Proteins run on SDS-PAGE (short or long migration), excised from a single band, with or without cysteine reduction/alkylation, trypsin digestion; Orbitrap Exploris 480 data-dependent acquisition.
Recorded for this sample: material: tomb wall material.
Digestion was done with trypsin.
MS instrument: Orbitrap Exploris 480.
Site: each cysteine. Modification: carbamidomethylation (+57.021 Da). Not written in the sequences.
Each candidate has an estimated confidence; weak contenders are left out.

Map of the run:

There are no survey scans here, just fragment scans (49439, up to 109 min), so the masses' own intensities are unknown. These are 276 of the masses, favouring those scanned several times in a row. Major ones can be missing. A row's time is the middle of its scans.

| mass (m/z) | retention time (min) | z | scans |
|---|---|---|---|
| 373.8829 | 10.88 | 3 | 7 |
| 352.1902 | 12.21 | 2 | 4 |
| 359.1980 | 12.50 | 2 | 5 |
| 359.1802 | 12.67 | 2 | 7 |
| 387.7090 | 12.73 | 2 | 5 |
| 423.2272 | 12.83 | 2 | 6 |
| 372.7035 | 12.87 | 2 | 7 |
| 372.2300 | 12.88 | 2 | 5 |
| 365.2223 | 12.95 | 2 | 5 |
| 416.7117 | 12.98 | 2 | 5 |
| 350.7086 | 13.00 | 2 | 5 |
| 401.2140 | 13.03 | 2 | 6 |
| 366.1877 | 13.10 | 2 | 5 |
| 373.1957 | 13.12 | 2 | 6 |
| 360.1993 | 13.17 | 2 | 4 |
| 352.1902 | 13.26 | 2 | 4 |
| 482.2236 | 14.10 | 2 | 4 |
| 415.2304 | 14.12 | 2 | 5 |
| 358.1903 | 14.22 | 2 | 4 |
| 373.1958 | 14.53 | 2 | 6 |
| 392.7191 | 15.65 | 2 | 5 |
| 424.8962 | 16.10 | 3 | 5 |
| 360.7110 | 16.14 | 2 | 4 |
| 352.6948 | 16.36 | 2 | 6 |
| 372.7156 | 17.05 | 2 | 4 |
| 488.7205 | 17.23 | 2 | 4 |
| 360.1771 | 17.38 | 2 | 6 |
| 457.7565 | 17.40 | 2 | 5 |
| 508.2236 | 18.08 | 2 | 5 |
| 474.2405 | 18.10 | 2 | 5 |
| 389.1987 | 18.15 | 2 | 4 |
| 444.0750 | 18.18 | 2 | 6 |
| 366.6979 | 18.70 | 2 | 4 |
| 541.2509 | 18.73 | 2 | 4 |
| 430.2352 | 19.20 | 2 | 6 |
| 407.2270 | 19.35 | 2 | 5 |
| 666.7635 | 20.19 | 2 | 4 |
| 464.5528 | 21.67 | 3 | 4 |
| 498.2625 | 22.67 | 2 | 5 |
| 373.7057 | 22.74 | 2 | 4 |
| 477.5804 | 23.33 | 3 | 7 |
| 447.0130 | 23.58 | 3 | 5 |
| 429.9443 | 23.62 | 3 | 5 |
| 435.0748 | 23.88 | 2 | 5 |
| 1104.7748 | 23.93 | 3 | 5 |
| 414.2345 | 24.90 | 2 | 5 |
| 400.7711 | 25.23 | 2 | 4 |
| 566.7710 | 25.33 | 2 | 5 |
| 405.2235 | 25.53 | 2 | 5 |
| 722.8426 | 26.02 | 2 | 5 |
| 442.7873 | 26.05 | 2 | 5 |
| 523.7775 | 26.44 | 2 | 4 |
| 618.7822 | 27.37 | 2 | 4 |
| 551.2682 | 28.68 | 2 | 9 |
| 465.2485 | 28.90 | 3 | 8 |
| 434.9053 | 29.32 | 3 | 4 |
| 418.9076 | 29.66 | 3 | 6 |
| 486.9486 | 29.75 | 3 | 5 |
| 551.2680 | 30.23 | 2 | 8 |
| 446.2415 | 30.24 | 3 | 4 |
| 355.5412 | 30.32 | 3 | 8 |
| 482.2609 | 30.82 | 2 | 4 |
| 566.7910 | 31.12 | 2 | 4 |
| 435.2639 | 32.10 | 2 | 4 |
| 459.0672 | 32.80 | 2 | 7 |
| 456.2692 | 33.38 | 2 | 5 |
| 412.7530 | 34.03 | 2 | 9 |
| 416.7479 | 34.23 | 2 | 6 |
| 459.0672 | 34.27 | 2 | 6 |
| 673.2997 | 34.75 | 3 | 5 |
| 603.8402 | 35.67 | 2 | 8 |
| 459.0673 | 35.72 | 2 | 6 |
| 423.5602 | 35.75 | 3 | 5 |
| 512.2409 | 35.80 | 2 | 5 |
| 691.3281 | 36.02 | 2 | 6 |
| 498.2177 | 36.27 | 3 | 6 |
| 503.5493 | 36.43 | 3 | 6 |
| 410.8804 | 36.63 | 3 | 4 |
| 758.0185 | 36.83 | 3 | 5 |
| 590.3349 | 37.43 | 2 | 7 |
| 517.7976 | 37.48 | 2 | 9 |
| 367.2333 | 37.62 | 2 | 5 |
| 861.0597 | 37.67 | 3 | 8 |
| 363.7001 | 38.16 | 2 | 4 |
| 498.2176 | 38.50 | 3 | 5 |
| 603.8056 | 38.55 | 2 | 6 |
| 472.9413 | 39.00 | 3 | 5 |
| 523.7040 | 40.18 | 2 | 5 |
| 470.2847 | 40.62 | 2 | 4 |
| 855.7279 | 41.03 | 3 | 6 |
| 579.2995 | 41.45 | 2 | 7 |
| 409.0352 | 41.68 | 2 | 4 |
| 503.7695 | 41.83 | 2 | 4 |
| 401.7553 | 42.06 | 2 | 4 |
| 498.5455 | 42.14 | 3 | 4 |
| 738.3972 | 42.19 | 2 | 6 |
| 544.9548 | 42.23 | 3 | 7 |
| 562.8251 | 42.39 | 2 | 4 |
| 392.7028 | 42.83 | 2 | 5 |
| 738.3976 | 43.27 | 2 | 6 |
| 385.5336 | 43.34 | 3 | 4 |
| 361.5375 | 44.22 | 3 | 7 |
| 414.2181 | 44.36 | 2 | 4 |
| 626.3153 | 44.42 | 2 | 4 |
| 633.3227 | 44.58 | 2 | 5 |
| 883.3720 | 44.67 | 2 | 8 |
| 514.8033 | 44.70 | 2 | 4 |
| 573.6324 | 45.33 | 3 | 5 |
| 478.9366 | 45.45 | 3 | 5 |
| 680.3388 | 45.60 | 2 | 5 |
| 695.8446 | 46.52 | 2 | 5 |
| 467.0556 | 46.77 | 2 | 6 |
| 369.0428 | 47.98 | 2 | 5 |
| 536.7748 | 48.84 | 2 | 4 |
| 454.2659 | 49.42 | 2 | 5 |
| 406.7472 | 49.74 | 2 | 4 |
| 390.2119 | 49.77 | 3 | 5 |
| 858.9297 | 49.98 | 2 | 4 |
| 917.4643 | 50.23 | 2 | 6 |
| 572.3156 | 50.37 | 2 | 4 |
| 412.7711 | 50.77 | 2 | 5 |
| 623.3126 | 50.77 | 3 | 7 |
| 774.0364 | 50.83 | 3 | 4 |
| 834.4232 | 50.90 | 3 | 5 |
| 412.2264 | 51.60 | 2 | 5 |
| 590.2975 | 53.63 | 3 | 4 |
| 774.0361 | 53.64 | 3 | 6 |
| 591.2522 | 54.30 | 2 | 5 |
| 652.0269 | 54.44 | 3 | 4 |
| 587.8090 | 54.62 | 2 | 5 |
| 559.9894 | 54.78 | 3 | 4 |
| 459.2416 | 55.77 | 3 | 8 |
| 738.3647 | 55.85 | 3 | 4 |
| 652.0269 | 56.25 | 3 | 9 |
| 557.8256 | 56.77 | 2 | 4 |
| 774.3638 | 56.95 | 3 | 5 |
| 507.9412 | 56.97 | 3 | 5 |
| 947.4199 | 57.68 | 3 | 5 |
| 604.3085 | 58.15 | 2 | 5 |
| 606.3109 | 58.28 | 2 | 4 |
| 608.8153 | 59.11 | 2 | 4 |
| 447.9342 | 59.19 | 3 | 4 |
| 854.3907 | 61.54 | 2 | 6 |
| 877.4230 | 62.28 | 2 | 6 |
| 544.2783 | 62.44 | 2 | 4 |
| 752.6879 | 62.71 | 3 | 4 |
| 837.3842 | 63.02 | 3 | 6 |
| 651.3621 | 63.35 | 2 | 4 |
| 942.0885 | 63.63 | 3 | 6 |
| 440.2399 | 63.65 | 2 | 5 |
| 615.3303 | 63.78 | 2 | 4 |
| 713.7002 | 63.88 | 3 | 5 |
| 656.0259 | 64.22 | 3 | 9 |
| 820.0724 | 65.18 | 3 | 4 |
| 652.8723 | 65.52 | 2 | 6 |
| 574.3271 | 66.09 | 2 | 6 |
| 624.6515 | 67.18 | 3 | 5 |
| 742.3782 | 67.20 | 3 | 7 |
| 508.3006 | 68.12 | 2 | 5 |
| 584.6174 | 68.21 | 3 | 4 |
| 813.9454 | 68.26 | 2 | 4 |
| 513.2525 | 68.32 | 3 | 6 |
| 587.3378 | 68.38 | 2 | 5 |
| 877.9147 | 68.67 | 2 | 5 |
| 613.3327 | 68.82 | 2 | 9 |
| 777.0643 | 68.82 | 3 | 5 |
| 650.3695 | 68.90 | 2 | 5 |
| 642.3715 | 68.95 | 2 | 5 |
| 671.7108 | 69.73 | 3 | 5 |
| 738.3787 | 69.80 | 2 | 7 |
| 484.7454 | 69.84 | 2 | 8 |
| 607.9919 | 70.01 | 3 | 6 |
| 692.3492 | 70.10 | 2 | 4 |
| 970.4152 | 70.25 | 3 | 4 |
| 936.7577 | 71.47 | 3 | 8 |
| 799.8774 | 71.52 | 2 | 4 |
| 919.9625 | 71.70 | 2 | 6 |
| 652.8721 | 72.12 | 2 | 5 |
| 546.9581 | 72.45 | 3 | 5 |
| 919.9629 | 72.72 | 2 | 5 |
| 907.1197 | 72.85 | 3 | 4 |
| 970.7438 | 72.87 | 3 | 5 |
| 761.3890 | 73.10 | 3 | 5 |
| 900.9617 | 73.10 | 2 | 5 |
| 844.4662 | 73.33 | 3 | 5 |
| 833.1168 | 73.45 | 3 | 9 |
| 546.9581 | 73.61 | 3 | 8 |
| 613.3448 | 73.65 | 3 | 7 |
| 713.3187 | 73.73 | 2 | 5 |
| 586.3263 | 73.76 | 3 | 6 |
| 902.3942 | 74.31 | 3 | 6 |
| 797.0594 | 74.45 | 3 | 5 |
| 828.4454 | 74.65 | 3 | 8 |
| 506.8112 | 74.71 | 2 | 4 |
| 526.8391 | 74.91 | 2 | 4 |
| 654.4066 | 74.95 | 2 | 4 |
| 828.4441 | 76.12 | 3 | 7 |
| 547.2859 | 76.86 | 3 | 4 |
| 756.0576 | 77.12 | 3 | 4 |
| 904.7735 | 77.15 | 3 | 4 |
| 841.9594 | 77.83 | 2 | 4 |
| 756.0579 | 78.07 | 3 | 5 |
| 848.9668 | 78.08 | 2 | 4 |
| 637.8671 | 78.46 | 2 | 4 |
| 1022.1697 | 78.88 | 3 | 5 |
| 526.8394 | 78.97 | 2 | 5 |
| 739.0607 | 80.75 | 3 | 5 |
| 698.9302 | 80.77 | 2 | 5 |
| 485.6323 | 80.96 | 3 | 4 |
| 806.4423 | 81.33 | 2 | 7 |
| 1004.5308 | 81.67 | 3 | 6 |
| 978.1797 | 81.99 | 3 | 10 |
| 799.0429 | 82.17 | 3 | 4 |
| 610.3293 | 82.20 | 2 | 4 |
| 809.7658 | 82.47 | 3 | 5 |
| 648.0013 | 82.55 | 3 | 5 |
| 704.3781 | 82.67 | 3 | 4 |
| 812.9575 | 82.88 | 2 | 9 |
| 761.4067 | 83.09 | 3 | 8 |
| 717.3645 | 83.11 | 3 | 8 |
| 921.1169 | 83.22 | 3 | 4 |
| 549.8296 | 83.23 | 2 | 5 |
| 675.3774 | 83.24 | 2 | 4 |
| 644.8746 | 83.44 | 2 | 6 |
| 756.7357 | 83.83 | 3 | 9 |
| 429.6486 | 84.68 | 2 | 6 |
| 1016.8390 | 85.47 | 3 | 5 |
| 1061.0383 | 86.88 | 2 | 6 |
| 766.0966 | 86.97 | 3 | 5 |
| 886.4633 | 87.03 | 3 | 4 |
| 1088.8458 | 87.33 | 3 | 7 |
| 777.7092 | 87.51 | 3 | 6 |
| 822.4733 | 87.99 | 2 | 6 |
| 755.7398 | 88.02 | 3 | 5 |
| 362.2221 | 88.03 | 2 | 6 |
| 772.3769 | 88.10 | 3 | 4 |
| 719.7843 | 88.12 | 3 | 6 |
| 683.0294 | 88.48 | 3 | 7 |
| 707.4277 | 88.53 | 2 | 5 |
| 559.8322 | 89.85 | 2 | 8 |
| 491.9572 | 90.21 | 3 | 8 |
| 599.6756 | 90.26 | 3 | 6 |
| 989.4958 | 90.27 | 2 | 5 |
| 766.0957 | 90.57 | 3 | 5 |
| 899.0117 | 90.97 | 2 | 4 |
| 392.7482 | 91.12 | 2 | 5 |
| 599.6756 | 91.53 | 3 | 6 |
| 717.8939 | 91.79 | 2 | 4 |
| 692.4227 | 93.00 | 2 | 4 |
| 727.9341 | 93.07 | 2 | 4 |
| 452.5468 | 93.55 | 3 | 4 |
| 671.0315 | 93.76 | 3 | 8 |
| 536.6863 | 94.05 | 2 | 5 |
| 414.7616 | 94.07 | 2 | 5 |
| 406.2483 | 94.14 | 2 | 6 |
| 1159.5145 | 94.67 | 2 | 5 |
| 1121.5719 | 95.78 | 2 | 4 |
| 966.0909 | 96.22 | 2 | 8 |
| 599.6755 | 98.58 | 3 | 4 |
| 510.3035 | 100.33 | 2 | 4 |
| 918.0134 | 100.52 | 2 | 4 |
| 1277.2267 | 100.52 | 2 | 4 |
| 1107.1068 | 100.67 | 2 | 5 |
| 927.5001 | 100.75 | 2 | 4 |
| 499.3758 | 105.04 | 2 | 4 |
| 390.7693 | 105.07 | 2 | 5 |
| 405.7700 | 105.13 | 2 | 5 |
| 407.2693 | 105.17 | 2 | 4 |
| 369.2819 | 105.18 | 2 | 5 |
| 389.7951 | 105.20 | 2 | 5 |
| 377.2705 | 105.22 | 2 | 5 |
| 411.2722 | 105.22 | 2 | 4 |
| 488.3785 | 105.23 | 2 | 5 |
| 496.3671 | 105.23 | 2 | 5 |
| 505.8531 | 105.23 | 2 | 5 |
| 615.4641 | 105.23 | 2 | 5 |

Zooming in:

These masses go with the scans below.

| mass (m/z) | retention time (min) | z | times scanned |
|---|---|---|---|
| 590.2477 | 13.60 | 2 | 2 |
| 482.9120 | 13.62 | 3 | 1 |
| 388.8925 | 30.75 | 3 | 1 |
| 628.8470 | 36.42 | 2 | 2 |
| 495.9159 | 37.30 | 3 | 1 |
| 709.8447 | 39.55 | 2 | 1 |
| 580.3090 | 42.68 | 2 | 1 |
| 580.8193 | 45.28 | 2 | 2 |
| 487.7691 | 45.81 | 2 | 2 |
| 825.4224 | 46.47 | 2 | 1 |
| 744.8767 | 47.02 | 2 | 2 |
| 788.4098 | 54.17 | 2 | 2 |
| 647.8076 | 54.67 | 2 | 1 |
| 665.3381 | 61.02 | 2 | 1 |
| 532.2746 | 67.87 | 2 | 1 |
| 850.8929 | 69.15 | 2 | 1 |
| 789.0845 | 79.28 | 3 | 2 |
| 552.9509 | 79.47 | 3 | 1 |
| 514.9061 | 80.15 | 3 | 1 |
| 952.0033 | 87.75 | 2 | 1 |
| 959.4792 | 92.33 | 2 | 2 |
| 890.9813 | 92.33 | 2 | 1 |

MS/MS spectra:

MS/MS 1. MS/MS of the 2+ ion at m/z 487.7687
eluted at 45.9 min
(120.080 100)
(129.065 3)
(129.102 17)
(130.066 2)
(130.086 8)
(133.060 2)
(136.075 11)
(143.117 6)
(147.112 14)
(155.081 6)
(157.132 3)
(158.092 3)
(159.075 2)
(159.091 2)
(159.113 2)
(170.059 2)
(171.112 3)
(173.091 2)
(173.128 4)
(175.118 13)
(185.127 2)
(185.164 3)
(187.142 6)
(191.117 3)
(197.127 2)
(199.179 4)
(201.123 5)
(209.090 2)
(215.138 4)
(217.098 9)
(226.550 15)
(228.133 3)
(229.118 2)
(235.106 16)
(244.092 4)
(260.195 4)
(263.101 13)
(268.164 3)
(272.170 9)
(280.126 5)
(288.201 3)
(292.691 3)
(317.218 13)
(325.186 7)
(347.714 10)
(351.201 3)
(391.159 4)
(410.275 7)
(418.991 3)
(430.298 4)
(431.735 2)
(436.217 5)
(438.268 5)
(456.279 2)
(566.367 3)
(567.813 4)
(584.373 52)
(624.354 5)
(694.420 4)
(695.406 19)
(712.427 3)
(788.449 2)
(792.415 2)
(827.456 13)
Rank 1: FDQPGLGLK
Confidence: 99%
Ion assignments: {"120.080": "immonium F", "129.102": "y1-H2O", "130.086": "y1-NH3", "143.117": "internal GL-CO", "147.112": "y1", "155.081": "internal PG", "171.112": "internal GL", "228.133": "internal GLG", "235.106": "a2", "244.092": "internal DQ", "260.195": "y2", "263.101": "b2", "268.164": "internal PGL", "292.691": "y6^2", "317.218": "y3", "325.186": "internal PGLG", "391.159": "b3", "430.298": "y4", "438.268": "internal PGLGL", "584.373": "y6", "695.406": "y7-NH3", "712.427": "y7", "827.456": "y8"}

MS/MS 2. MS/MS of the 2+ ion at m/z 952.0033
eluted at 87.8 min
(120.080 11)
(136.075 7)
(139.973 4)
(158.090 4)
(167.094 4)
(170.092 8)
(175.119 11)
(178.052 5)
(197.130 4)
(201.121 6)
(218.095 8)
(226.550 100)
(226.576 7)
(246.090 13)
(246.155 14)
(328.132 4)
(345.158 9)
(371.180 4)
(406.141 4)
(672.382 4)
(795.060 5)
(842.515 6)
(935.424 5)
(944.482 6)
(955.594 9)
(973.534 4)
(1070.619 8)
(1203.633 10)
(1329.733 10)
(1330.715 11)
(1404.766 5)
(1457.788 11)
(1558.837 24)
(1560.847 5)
Rank 1: NMVTGASTADLGLVLVDAR
Confidence: 99%
Ion assignments: {"158.090": "y1-NH3", "175.119": "y1", "218.095": "a2", "246.090": "b2", "246.155": "y2", "328.132": "b3-NH3", "345.158": "b3", "842.515": "y8", "955.594": "y9", "1070.619": "y10", "1329.733": "y13", "1457.788": "y15", "1558.837": "y16"}

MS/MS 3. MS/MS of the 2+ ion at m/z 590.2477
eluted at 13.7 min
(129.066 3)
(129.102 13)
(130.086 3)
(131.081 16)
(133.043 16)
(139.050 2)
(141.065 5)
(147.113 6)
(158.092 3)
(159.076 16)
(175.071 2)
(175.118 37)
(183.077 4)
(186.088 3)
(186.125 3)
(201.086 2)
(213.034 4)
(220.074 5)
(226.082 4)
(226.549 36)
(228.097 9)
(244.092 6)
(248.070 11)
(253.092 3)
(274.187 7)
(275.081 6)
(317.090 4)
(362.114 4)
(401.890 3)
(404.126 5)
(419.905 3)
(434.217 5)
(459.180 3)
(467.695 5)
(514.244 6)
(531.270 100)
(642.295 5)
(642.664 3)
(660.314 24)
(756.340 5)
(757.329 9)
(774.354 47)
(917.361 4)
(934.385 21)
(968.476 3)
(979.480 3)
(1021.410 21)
Rank 1: ASSCNEPCVR
Confidence: 99%
Ion assignments: {"131.081": "a2", "133.043": "immonium C(cam)", "141.065": "b2-H2O", "158.092": "y1-NH3", "159.076": "b2", "175.071": "internal SS", "175.118": "y1", "220.074": "internal SC-CO", "226.082": "internal NE-H2O", "228.097": "b3-H2O", "244.092": "internal NE", "248.070": "internal SC", "274.187": "y2", "275.081": "internal CN", "362.114": "internal SCN", "404.126": "internal CNE", "434.217": "y3", "459.180": "y7-NH3^2", "467.695": "y7^2", "514.244": "y4-NH3", "531.270": "y4", "660.314": "y5", "756.340": "y6-H2O", "757.329": "y6-NH3", "774.354": "y6", "917.361": "y7-NH3", "934.385": "y7", "1021.410": "y8"}

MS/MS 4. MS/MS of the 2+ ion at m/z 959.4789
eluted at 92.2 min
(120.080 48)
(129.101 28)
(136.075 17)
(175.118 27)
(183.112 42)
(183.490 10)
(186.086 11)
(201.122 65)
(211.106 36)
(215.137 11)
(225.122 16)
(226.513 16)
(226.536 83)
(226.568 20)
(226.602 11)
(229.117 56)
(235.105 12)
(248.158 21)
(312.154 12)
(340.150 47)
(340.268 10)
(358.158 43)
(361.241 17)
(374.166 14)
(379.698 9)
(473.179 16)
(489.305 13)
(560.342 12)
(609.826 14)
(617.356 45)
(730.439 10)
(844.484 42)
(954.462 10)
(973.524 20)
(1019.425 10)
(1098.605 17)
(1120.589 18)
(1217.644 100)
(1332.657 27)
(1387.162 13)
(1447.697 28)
Rank 1: EVELDDPFENLGAQLTK
Confidence: 99%
Ion assignments: {"120.080": "immonium F", "129.101": "y1-H2O", "201.122": "a2", "211.106": "b2-H2O", "215.137": "internal LT", "229.117": "b2", "248.158": "y2", "340.150": "b3-H2O", "358.158": "b3", "361.241": "y3", "374.166": "internal PFE", "617.356": "y6", "730.439": "y7", "844.484": "y8", "973.524": "y9", "1120.589": "y10", "1217.644": "y11", "1332.657": "y12", "1447.697": "y13"}

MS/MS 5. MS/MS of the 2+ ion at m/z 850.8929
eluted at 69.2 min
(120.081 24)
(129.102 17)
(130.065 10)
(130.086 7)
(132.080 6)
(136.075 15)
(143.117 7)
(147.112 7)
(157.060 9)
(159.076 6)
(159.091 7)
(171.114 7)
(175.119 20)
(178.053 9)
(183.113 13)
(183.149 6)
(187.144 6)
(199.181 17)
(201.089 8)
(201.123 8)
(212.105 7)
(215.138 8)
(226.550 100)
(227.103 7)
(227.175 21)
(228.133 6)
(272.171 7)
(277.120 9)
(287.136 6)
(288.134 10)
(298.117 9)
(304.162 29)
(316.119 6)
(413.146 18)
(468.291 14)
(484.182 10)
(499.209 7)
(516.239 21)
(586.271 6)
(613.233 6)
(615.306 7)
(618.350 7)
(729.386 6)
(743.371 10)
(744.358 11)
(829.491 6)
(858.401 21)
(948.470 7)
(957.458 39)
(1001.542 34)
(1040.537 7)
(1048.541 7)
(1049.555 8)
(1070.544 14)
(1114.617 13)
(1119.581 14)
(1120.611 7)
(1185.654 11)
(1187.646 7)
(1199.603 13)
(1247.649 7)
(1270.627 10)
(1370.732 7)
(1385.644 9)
Rank 1: no reliable match

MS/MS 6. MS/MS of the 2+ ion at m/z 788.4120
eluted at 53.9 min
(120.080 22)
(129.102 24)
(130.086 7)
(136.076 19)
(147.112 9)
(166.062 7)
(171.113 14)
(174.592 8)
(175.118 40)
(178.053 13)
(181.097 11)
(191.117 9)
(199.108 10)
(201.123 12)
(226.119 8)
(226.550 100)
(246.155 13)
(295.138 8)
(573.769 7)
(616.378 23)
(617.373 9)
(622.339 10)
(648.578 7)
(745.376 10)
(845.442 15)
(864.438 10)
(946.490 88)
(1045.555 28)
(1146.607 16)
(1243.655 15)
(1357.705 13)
Rank 1: AFGGPTVTNDGVTIAR
Confidence: 99%
Ion assignments: {"120.080": "immonium F", "171.113": "internal PT-CO", "175.118": "y1", "181.097": "internal PT-H2O", "191.117": "a2", "199.108": "internal PT", "201.123": "internal TV", "246.155": "y2", "616.378": "y6", "622.339": "y12^2", "845.442": "y8", "946.490": "y9", "1045.555": "y10", "1146.607": "y11", "1243.655": "y12", "1357.705": "y14"}

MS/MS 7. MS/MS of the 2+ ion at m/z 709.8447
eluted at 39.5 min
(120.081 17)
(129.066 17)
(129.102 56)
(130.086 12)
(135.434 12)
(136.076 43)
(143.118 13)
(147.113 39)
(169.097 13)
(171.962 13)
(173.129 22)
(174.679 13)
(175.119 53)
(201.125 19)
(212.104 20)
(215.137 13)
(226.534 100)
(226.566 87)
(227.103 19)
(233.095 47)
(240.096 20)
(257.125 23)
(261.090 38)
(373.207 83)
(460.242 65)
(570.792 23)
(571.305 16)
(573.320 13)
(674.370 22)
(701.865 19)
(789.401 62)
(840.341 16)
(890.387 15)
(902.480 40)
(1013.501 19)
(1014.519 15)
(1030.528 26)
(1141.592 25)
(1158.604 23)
Rank 1: MEQQLDTLSPEK
Confidence: 99%
Ion assignments: {"129.102": "y1-H2O", "130.086": "y1-NH3", "147.113": "y1", "173.129": "internal LS-CO", "201.125": "internal LS", "215.137": "internal TL", "227.103": "internal PE", "233.095": "a2", "257.125": "internal QQ", "261.090": "b2", "373.207": "y3", "460.242": "y4", "570.792": "y10-H2O^2", "573.320": "y5", "674.370": "y6", "789.401": "y7", "902.480": "y8", "1013.501": "y9-NH3", "1030.528": "y9", "1141.592": "y10-NH3", "1158.604": "y10"}

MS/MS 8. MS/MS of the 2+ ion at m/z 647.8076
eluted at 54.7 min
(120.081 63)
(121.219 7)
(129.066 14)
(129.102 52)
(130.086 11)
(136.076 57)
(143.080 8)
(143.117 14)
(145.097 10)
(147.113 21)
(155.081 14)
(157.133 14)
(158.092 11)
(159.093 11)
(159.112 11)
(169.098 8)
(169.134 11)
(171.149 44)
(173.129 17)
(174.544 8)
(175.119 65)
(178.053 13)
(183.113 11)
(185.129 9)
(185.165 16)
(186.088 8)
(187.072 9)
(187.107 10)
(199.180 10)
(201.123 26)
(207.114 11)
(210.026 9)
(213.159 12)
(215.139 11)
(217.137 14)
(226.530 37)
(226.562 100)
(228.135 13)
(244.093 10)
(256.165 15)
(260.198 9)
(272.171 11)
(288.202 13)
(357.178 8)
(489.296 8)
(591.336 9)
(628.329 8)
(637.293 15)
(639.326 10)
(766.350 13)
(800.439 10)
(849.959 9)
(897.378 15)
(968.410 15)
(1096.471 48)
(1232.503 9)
Rank 1: VVGAAMEEAFDR
Confidence: 95%
Ion assignments: {"120.081": "immonium F", "158.092": "y1-NH3", "171.149": "a2", "175.119": "y1", "228.135": "internal VGA", "256.165": "b3", "637.293": "y5", "897.378": "y7", "968.410": "y8", "1096.471": "y10"}

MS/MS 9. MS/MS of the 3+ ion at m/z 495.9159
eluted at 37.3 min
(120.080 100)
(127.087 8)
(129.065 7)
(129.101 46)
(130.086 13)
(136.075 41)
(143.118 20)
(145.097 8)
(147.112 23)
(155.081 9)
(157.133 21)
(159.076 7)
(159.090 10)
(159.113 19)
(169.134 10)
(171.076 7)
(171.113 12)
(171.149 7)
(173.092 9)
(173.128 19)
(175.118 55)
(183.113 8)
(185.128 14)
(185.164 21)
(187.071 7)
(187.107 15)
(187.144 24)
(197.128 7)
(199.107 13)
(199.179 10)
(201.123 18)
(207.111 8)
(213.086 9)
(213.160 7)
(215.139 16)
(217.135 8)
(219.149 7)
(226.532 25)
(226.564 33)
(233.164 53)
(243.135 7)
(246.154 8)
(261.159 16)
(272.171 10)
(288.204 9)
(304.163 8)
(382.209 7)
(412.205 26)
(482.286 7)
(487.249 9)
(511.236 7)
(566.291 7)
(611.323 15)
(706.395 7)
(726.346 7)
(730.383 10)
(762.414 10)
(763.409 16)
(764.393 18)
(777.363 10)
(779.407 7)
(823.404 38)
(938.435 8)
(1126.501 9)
Rank 1: FIVSTDPDEHVAR
Confidence: 99%
Ion assignments: {"120.080": "immonium F", "175.118": "y1", "233.164": "a2", "246.154": "y2", "261.159": "b2", "412.205": "y7^2", "482.286": "y4", "511.236": "y9-H2O^2", "611.323": "y5", "726.346": "y6", "823.404": "y7", "938.435": "y8", "1126.501": "y10"}

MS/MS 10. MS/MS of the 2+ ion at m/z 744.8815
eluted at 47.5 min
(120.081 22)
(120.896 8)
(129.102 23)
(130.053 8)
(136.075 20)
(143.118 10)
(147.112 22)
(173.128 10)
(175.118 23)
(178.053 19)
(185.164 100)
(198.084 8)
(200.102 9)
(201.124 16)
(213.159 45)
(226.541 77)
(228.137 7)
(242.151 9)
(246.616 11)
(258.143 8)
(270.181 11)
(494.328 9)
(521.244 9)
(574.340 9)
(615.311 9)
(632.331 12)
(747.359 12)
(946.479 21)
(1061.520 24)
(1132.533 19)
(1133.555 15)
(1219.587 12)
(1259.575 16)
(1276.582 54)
Rank 1: VLGSADSLNQDLEK
Confidence: 99%
Ion assignments: {"129.102": "y1-H2O", "147.112": "y1", "173.128": "internal SL-CO", "185.164": "a2", "201.124": "internal SL", "213.159": "b2", "258.143": "y2-H2O", "270.181": "b3", "632.331": "y5", "946.479": "y8", "1061.520": "y9", "1132.533": "y10", "1219.587": "y11", "1259.575": "y12-NH3", "1276.582": "y12"}

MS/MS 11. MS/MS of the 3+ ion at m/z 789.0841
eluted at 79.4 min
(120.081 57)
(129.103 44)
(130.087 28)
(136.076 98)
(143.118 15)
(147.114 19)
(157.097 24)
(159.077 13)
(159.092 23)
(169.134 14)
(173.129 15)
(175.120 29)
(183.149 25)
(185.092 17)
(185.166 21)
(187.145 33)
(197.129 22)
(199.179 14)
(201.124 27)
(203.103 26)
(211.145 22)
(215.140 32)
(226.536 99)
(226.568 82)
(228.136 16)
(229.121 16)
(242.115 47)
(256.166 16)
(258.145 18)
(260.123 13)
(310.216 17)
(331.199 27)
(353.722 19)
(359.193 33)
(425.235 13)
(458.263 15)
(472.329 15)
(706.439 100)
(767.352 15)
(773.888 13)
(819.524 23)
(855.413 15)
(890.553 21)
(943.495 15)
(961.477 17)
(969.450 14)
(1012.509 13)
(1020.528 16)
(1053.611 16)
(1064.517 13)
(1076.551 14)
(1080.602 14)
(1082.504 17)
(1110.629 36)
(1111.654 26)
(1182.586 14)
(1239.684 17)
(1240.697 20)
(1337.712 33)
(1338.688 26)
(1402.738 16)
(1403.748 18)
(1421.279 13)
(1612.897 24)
Rank 1: GDGVSHTVPIYEGYALPHAILR
Confidence: 90%
Ion assignments: {"136.076": "immonium Y", "175.120": "y1", "310.216": "internal VPI", "353.722": "y6^2", "472.329": "y4", "706.439": "y6", "819.524": "y7", "890.553": "y8", "1053.611": "y9", "1110.629": "y10", "1239.684": "y11", "1240.697": "y11 13C", "1402.738": "y12", "1403.748": "y12 13C", "1612.897": "y14"}

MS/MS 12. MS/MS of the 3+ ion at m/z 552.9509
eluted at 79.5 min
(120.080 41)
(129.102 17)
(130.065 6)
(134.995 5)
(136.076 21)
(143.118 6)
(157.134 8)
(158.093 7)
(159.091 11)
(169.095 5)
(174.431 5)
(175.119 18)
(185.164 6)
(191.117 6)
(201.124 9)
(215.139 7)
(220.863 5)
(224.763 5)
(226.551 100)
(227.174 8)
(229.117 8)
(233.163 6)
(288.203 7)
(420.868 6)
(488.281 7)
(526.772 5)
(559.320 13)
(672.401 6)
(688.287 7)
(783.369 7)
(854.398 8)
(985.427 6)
Rank 1: RPIDDADAMIAEALR
Confidence: 99%
Ion assignments: {"158.093": "y1-NH3", "175.119": "y1", "288.203": "y2", "488.281": "y4", "559.320": "y5", "672.401": "y6", "783.369": "b7", "854.398": "b8", "985.427": "b9"}

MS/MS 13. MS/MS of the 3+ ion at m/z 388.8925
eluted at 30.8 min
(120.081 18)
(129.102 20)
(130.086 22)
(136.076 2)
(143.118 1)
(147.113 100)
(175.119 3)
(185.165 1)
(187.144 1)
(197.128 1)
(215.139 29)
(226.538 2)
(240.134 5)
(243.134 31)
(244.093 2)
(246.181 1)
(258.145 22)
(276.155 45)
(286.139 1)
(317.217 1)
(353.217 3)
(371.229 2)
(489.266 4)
Rank 1: KVLTSFGDAVK
Confidence: 85%
Also possible: anything else, 15%
Ion assignments: {"120.081": "immonium F", "129.102": "y1-H2O", "130.086": "y1-NH3", "147.113": "y1", "187.144": "internal LT-CO", "197.128": "internal LT-H2O", "215.139": "internal LT", "244.093": "internal GDA", "246.181": "y2", "286.139": "internal DAV", "317.217": "y3", "489.266": "y5"}

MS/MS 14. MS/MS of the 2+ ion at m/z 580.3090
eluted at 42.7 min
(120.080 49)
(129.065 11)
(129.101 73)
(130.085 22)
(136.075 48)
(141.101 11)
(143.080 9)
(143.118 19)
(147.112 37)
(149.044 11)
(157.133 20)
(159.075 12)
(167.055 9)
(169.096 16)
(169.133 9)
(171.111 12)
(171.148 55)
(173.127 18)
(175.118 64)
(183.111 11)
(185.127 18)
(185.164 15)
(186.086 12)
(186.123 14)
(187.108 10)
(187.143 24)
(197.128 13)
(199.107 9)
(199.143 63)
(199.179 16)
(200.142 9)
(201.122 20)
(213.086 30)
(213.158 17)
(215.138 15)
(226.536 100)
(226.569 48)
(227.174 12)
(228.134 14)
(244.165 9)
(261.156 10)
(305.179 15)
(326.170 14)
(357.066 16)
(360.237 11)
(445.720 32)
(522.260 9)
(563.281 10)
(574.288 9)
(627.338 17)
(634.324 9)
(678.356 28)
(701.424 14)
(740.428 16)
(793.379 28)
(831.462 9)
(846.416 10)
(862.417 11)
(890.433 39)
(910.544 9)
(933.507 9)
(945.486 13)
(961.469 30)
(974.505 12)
Rank 1: VVAPDVGGGFGGK
Confidence: 99%
Ion assignments: {"120.080": "immonium F", "129.101": "y1-H2O", "130.085": "y1-NH3", "147.112": "y1", "171.148": "a2", "186.123": "y2-H2O", "187.108": "y2-NH3", "199.143": "b2", "261.156": "y3", "445.720": "y10^2", "522.260": "y6", "678.356": "y8", "793.379": "y9", "890.433": "y10", "961.469": "y11"}

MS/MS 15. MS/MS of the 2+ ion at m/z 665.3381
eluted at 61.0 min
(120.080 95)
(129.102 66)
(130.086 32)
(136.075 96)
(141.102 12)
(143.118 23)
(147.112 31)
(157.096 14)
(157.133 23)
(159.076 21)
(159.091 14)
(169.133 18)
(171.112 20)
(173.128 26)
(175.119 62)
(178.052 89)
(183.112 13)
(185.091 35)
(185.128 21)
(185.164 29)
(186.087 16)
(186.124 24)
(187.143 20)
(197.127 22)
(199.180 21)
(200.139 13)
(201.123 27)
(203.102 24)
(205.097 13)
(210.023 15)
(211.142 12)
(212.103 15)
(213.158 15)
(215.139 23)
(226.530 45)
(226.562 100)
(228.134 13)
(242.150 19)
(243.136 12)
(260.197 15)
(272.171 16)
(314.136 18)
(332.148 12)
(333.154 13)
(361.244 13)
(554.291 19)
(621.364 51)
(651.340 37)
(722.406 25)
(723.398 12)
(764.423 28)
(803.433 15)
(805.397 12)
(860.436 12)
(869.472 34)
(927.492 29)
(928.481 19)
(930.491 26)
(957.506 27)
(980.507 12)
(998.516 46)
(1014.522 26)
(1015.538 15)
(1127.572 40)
Rank 1: TTEAYIYEAIR
Confidence: 99%
Ion assignments: {"136.075": "immonium Y", "175.119": "y1", "185.091": "b2-H2O", "203.102": "b2", "314.136": "b3-H2O", "332.148": "b3", "651.340": "y5", "764.423": "y6", "927.492": "y7", "980.507": "y8-H2O", "998.516": "y8", "1127.572": "y9"}

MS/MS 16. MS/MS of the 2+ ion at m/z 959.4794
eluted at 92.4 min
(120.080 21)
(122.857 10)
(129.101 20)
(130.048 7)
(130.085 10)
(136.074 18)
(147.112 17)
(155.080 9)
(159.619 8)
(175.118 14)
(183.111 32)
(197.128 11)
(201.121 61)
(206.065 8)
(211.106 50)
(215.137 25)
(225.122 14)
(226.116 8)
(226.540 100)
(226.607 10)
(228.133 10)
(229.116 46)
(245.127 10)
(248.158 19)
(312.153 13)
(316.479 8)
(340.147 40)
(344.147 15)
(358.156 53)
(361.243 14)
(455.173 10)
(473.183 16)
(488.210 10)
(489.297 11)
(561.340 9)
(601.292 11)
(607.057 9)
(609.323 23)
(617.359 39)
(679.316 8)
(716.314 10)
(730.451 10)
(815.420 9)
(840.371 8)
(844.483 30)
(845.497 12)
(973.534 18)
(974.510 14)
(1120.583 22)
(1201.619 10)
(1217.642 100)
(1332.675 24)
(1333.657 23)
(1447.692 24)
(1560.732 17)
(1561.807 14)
Same precursor as scan 4 and at about the same time. Recurring here: scan 4's y6, y7, y8, y9, y10, y11, y12 and y13.
Rank 1: EVELDDPFENLGAQLTK
Confidence: 99%
Ion assignments: {"120.080": "immonium F", "129.101": "y1-H2O", "130.085": "y1-NH3", "147.112": "y1", "197.128": "internal LT-H2O", "201.121": "a2", "211.106": "b2-H2O", "215.137": "internal LT", "228.133": "internal NL", "229.116": "b2", "245.127": "internal PF", "248.158": "y2", "340.147": "b3-H2O", "358.156": "b3", "361.243": "y3", "473.183": "internal ELDD", "488.210": "internal PFEN", "489.297": "y4", "601.292": "internal PFENL", "609.323": "y11^2", "617.359": "y6", "730.451": "y7", "844.483": "y8", "973.534": "y9", "1120.583": "y10", "1217.642": "y11", "1332.675": "y12", "1447.692": "y13"}

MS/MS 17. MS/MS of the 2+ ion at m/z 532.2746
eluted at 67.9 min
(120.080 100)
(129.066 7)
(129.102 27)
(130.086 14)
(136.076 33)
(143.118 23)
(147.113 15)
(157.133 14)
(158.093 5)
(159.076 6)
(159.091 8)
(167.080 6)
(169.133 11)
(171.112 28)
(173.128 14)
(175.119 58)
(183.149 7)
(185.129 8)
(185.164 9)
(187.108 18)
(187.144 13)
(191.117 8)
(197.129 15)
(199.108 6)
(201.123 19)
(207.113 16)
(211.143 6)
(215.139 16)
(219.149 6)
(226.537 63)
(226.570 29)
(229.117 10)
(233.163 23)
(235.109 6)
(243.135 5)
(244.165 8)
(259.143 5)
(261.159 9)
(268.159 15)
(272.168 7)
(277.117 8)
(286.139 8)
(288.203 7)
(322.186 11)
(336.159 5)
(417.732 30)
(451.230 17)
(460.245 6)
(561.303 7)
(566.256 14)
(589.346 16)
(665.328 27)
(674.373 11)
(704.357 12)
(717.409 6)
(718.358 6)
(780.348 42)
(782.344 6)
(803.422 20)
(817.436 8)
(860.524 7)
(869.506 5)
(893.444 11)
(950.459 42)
Rank 1: LGLDVDEFR
Confidence: 99%
Ion assignments: {"120.080": "immonium F", "143.118": "a2", "158.093": "y1-NH3", "171.112": "b2", "175.119": "y1", "286.139": "internal GLD", "322.186": "y2", "451.230": "y3", "566.256": "y4", "665.328": "y5", "780.348": "y6", "893.444": "y7", "950.459": "y8"}

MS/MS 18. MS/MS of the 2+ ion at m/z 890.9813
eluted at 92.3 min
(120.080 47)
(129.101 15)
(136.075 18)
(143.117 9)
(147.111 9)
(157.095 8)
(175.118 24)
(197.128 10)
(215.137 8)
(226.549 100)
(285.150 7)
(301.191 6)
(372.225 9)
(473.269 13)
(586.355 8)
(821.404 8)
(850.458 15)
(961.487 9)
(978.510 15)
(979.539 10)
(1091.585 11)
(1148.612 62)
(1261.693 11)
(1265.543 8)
Rank 1: VGFDTLGLQTYLTAGPK
Confidence: 99%
Ion assignments: {"120.080": "immonium F", "129.101": "a2", "136.075": "immonium Y", "147.111": "y1", "157.095": "b2", "197.128": "internal TL-H2O", "215.137": "internal TL", "301.191": "y3", "372.225": "y4", "473.269": "y5", "586.355": "y6", "850.458": "y8", "961.487": "y9-NH3", "978.510": "y9", "1091.585": "y10", "1148.612": "y11", "1261.693": "y12"}

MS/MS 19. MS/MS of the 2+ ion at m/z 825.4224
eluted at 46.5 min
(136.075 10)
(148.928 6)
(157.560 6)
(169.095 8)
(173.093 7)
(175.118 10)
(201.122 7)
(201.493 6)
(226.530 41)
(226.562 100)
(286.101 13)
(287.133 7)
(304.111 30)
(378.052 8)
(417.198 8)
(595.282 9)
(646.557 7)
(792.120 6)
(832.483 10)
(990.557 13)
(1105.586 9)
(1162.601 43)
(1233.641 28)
Rank 1: TSDIAGDGTTTATVLAR
Confidence: 90%
Ion assignments: {"173.093": "internal TA", "175.118": "y1", "201.122": "internal TV", "286.101": "b3-H2O", "304.111": "b3", "417.198": "b4", "832.483": "y8", "990.557": "y10", "1105.586": "y11", "1162.601": "y12", "1233.641": "y13"}

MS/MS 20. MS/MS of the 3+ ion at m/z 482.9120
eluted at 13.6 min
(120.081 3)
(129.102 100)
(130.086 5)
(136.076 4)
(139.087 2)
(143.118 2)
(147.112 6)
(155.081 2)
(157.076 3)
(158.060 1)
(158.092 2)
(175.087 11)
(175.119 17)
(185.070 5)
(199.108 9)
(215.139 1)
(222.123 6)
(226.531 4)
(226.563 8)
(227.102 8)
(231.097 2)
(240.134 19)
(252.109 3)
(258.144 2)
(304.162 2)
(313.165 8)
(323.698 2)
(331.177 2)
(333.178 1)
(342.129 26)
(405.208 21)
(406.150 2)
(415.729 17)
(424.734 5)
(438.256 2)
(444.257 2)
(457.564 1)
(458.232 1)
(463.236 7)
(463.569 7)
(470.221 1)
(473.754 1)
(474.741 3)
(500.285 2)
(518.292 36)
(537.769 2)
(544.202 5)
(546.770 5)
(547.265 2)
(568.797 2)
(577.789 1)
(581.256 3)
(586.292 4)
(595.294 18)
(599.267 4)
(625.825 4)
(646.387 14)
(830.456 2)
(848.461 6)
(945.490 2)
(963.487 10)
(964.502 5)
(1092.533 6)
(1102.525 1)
Rank 1: EPDKEIQYTPAR
Confidence: 98%
Ion assignments: {"136.076": "immonium Y", "158.092": "y1-NH3", "175.119": "y1", "199.108": "a2", "227.102": "b2", "304.162": "y5^2", "342.129": "b3", "415.729": "y7-H2O^2", "424.734": "y7^2", "444.257": "y4", "470.221": "b4", "581.256": "b5-H2O", "599.267": "b5", "830.456": "y7-H2O", "848.461": "y7"}

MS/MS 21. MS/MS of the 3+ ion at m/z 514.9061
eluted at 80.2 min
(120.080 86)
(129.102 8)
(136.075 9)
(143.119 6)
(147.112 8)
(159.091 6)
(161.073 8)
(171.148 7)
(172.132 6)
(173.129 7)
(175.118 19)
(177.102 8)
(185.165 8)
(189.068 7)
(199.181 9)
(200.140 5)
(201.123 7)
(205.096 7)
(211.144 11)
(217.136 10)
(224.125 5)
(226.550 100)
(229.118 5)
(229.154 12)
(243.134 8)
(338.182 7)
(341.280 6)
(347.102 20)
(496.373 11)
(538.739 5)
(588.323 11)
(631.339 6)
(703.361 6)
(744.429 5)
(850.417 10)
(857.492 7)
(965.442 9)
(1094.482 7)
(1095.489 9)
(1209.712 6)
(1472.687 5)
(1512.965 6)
Rank 1: FGMLEDFDHLYR
Confidence: 99%
Ion assignments: {"120.080": "immonium F", "136.075": "immonium Y", "175.118": "y1", "177.102": "a2", "205.096": "b2", "338.182": "y2", "538.739": "y8-H2O^2", "588.323": "y4", "850.417": "y6", "965.442": "y7", "1094.482": "y8", "1095.489": "y8 13C"}

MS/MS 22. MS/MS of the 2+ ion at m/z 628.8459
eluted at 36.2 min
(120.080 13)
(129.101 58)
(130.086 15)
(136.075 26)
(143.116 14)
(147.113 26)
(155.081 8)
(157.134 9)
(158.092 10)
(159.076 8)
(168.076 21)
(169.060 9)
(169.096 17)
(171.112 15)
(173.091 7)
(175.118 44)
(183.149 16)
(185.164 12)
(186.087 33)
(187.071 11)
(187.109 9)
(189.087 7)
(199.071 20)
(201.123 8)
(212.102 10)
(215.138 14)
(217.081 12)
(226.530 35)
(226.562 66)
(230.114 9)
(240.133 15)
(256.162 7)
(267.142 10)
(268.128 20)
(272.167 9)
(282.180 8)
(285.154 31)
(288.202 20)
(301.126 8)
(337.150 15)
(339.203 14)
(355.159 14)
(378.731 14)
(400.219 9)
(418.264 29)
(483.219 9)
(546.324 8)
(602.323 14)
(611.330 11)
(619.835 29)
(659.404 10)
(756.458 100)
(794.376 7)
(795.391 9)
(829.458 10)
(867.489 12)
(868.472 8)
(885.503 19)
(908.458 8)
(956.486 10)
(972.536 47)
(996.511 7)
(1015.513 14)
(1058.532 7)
Rank 1: QGVSEPLQTGIK
Confidence: 99%
Ion assignments: {"129.101": "y1-H2O", "130.086": "y1-NH3", "143.116": "internal GI-CO", "147.113": "y1", "158.092": "a2", "159.076": "internal TG", "168.076": "b2-H2O", "169.060": "b2-NH3", "169.096": "internal VS-H2O", "171.112": "internal GI", "186.087": "b2", "187.109": "internal VS", "189.087": "internal SE-CO", "199.071": "internal SE-H2O", "212.102": "internal QT-H2O", "217.081": "internal SE", "230.114": "internal QT", "267.142": "b3-H2O", "268.128": "b3-NH3", "285.154": "b3", "339.203": "internal PLQ", "355.159": "b4-NH3", "378.731": "y7^2", "400.219": "internal LQTG", "418.264": "y4", "483.219": "b5-H2O", "546.324": "y5", "619.835": "precursor-H2O^2", "659.404": "y6", "756.458": "y7", "867.489": "y8-H2O", "868.472": "y8-NH3", "885.503": "y8", "972.536": "y9"}

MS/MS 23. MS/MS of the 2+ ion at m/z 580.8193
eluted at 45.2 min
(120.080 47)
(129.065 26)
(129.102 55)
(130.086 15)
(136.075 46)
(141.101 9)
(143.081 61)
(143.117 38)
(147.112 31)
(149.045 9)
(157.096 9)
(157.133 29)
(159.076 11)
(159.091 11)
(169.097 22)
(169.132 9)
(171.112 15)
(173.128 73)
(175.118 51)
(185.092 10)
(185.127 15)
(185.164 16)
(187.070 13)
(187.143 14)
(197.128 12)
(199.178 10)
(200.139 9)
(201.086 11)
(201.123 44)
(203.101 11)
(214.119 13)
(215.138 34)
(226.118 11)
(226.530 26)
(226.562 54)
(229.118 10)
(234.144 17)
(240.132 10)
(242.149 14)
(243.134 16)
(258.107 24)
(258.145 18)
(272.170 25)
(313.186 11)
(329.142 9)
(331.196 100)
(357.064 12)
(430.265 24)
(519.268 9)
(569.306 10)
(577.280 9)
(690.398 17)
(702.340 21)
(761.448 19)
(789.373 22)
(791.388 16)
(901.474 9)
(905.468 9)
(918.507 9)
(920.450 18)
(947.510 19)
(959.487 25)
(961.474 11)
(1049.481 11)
Rank 1: AAAGEAFIVPSK
Confidence: 99%
Ion assignments: {"120.080": "immonium F", "129.102": "y1-H2O", "130.086": "y1-NH3", "143.081": "b2", "147.112": "y1", "214.119": "b3", "234.144": "y2", "258.107": "internal AGE", "313.186": "y3-H2O", "329.142": "internal AAGE", "331.196": "y3", "430.265": "y4", "761.448": "y7", "947.510": "y9"}

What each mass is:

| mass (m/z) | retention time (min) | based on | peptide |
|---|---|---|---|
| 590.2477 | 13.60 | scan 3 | ASSCNEPCVR |
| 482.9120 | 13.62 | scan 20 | EPDKEIQYTPAR |
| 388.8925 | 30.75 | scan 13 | KVLTSFGDAVK |
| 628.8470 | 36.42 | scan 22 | QGVSEPLQTGIK |
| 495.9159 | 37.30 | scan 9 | FIVSTDPDEHVAR |
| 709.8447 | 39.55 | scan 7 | MEQQLDTLSPEK |
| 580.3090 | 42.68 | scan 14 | VVAPDVGGGFGGK |
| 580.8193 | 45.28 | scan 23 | AAAGEAFIVPSK |
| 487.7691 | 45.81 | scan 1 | FDQPGLGLK |
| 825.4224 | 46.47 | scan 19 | TSDIAGDGTTTATVLAR |
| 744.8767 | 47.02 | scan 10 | VLGSADSLNQDLEK |
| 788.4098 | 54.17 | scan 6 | AFGGPTVTNDGVTIAR |
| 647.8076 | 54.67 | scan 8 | VVGAAMEEAFDR |
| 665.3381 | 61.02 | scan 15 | TTEAYIYEAIR |
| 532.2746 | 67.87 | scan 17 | LGLDVDEFR |
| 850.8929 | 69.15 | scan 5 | not assigned |
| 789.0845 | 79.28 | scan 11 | GDGVSHTVPIYEGYALPHAILR |
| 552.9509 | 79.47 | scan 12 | RPIDDADAMIAEALR |
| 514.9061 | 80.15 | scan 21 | FGMLEDFDHLYR |
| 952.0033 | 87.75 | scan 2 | NMVTGASTADLGLVLVDAR |
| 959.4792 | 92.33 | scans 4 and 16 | EVELDDPFENLGAQLTK |
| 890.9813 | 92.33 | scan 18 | VGFDTLGLQTYLTAGPK |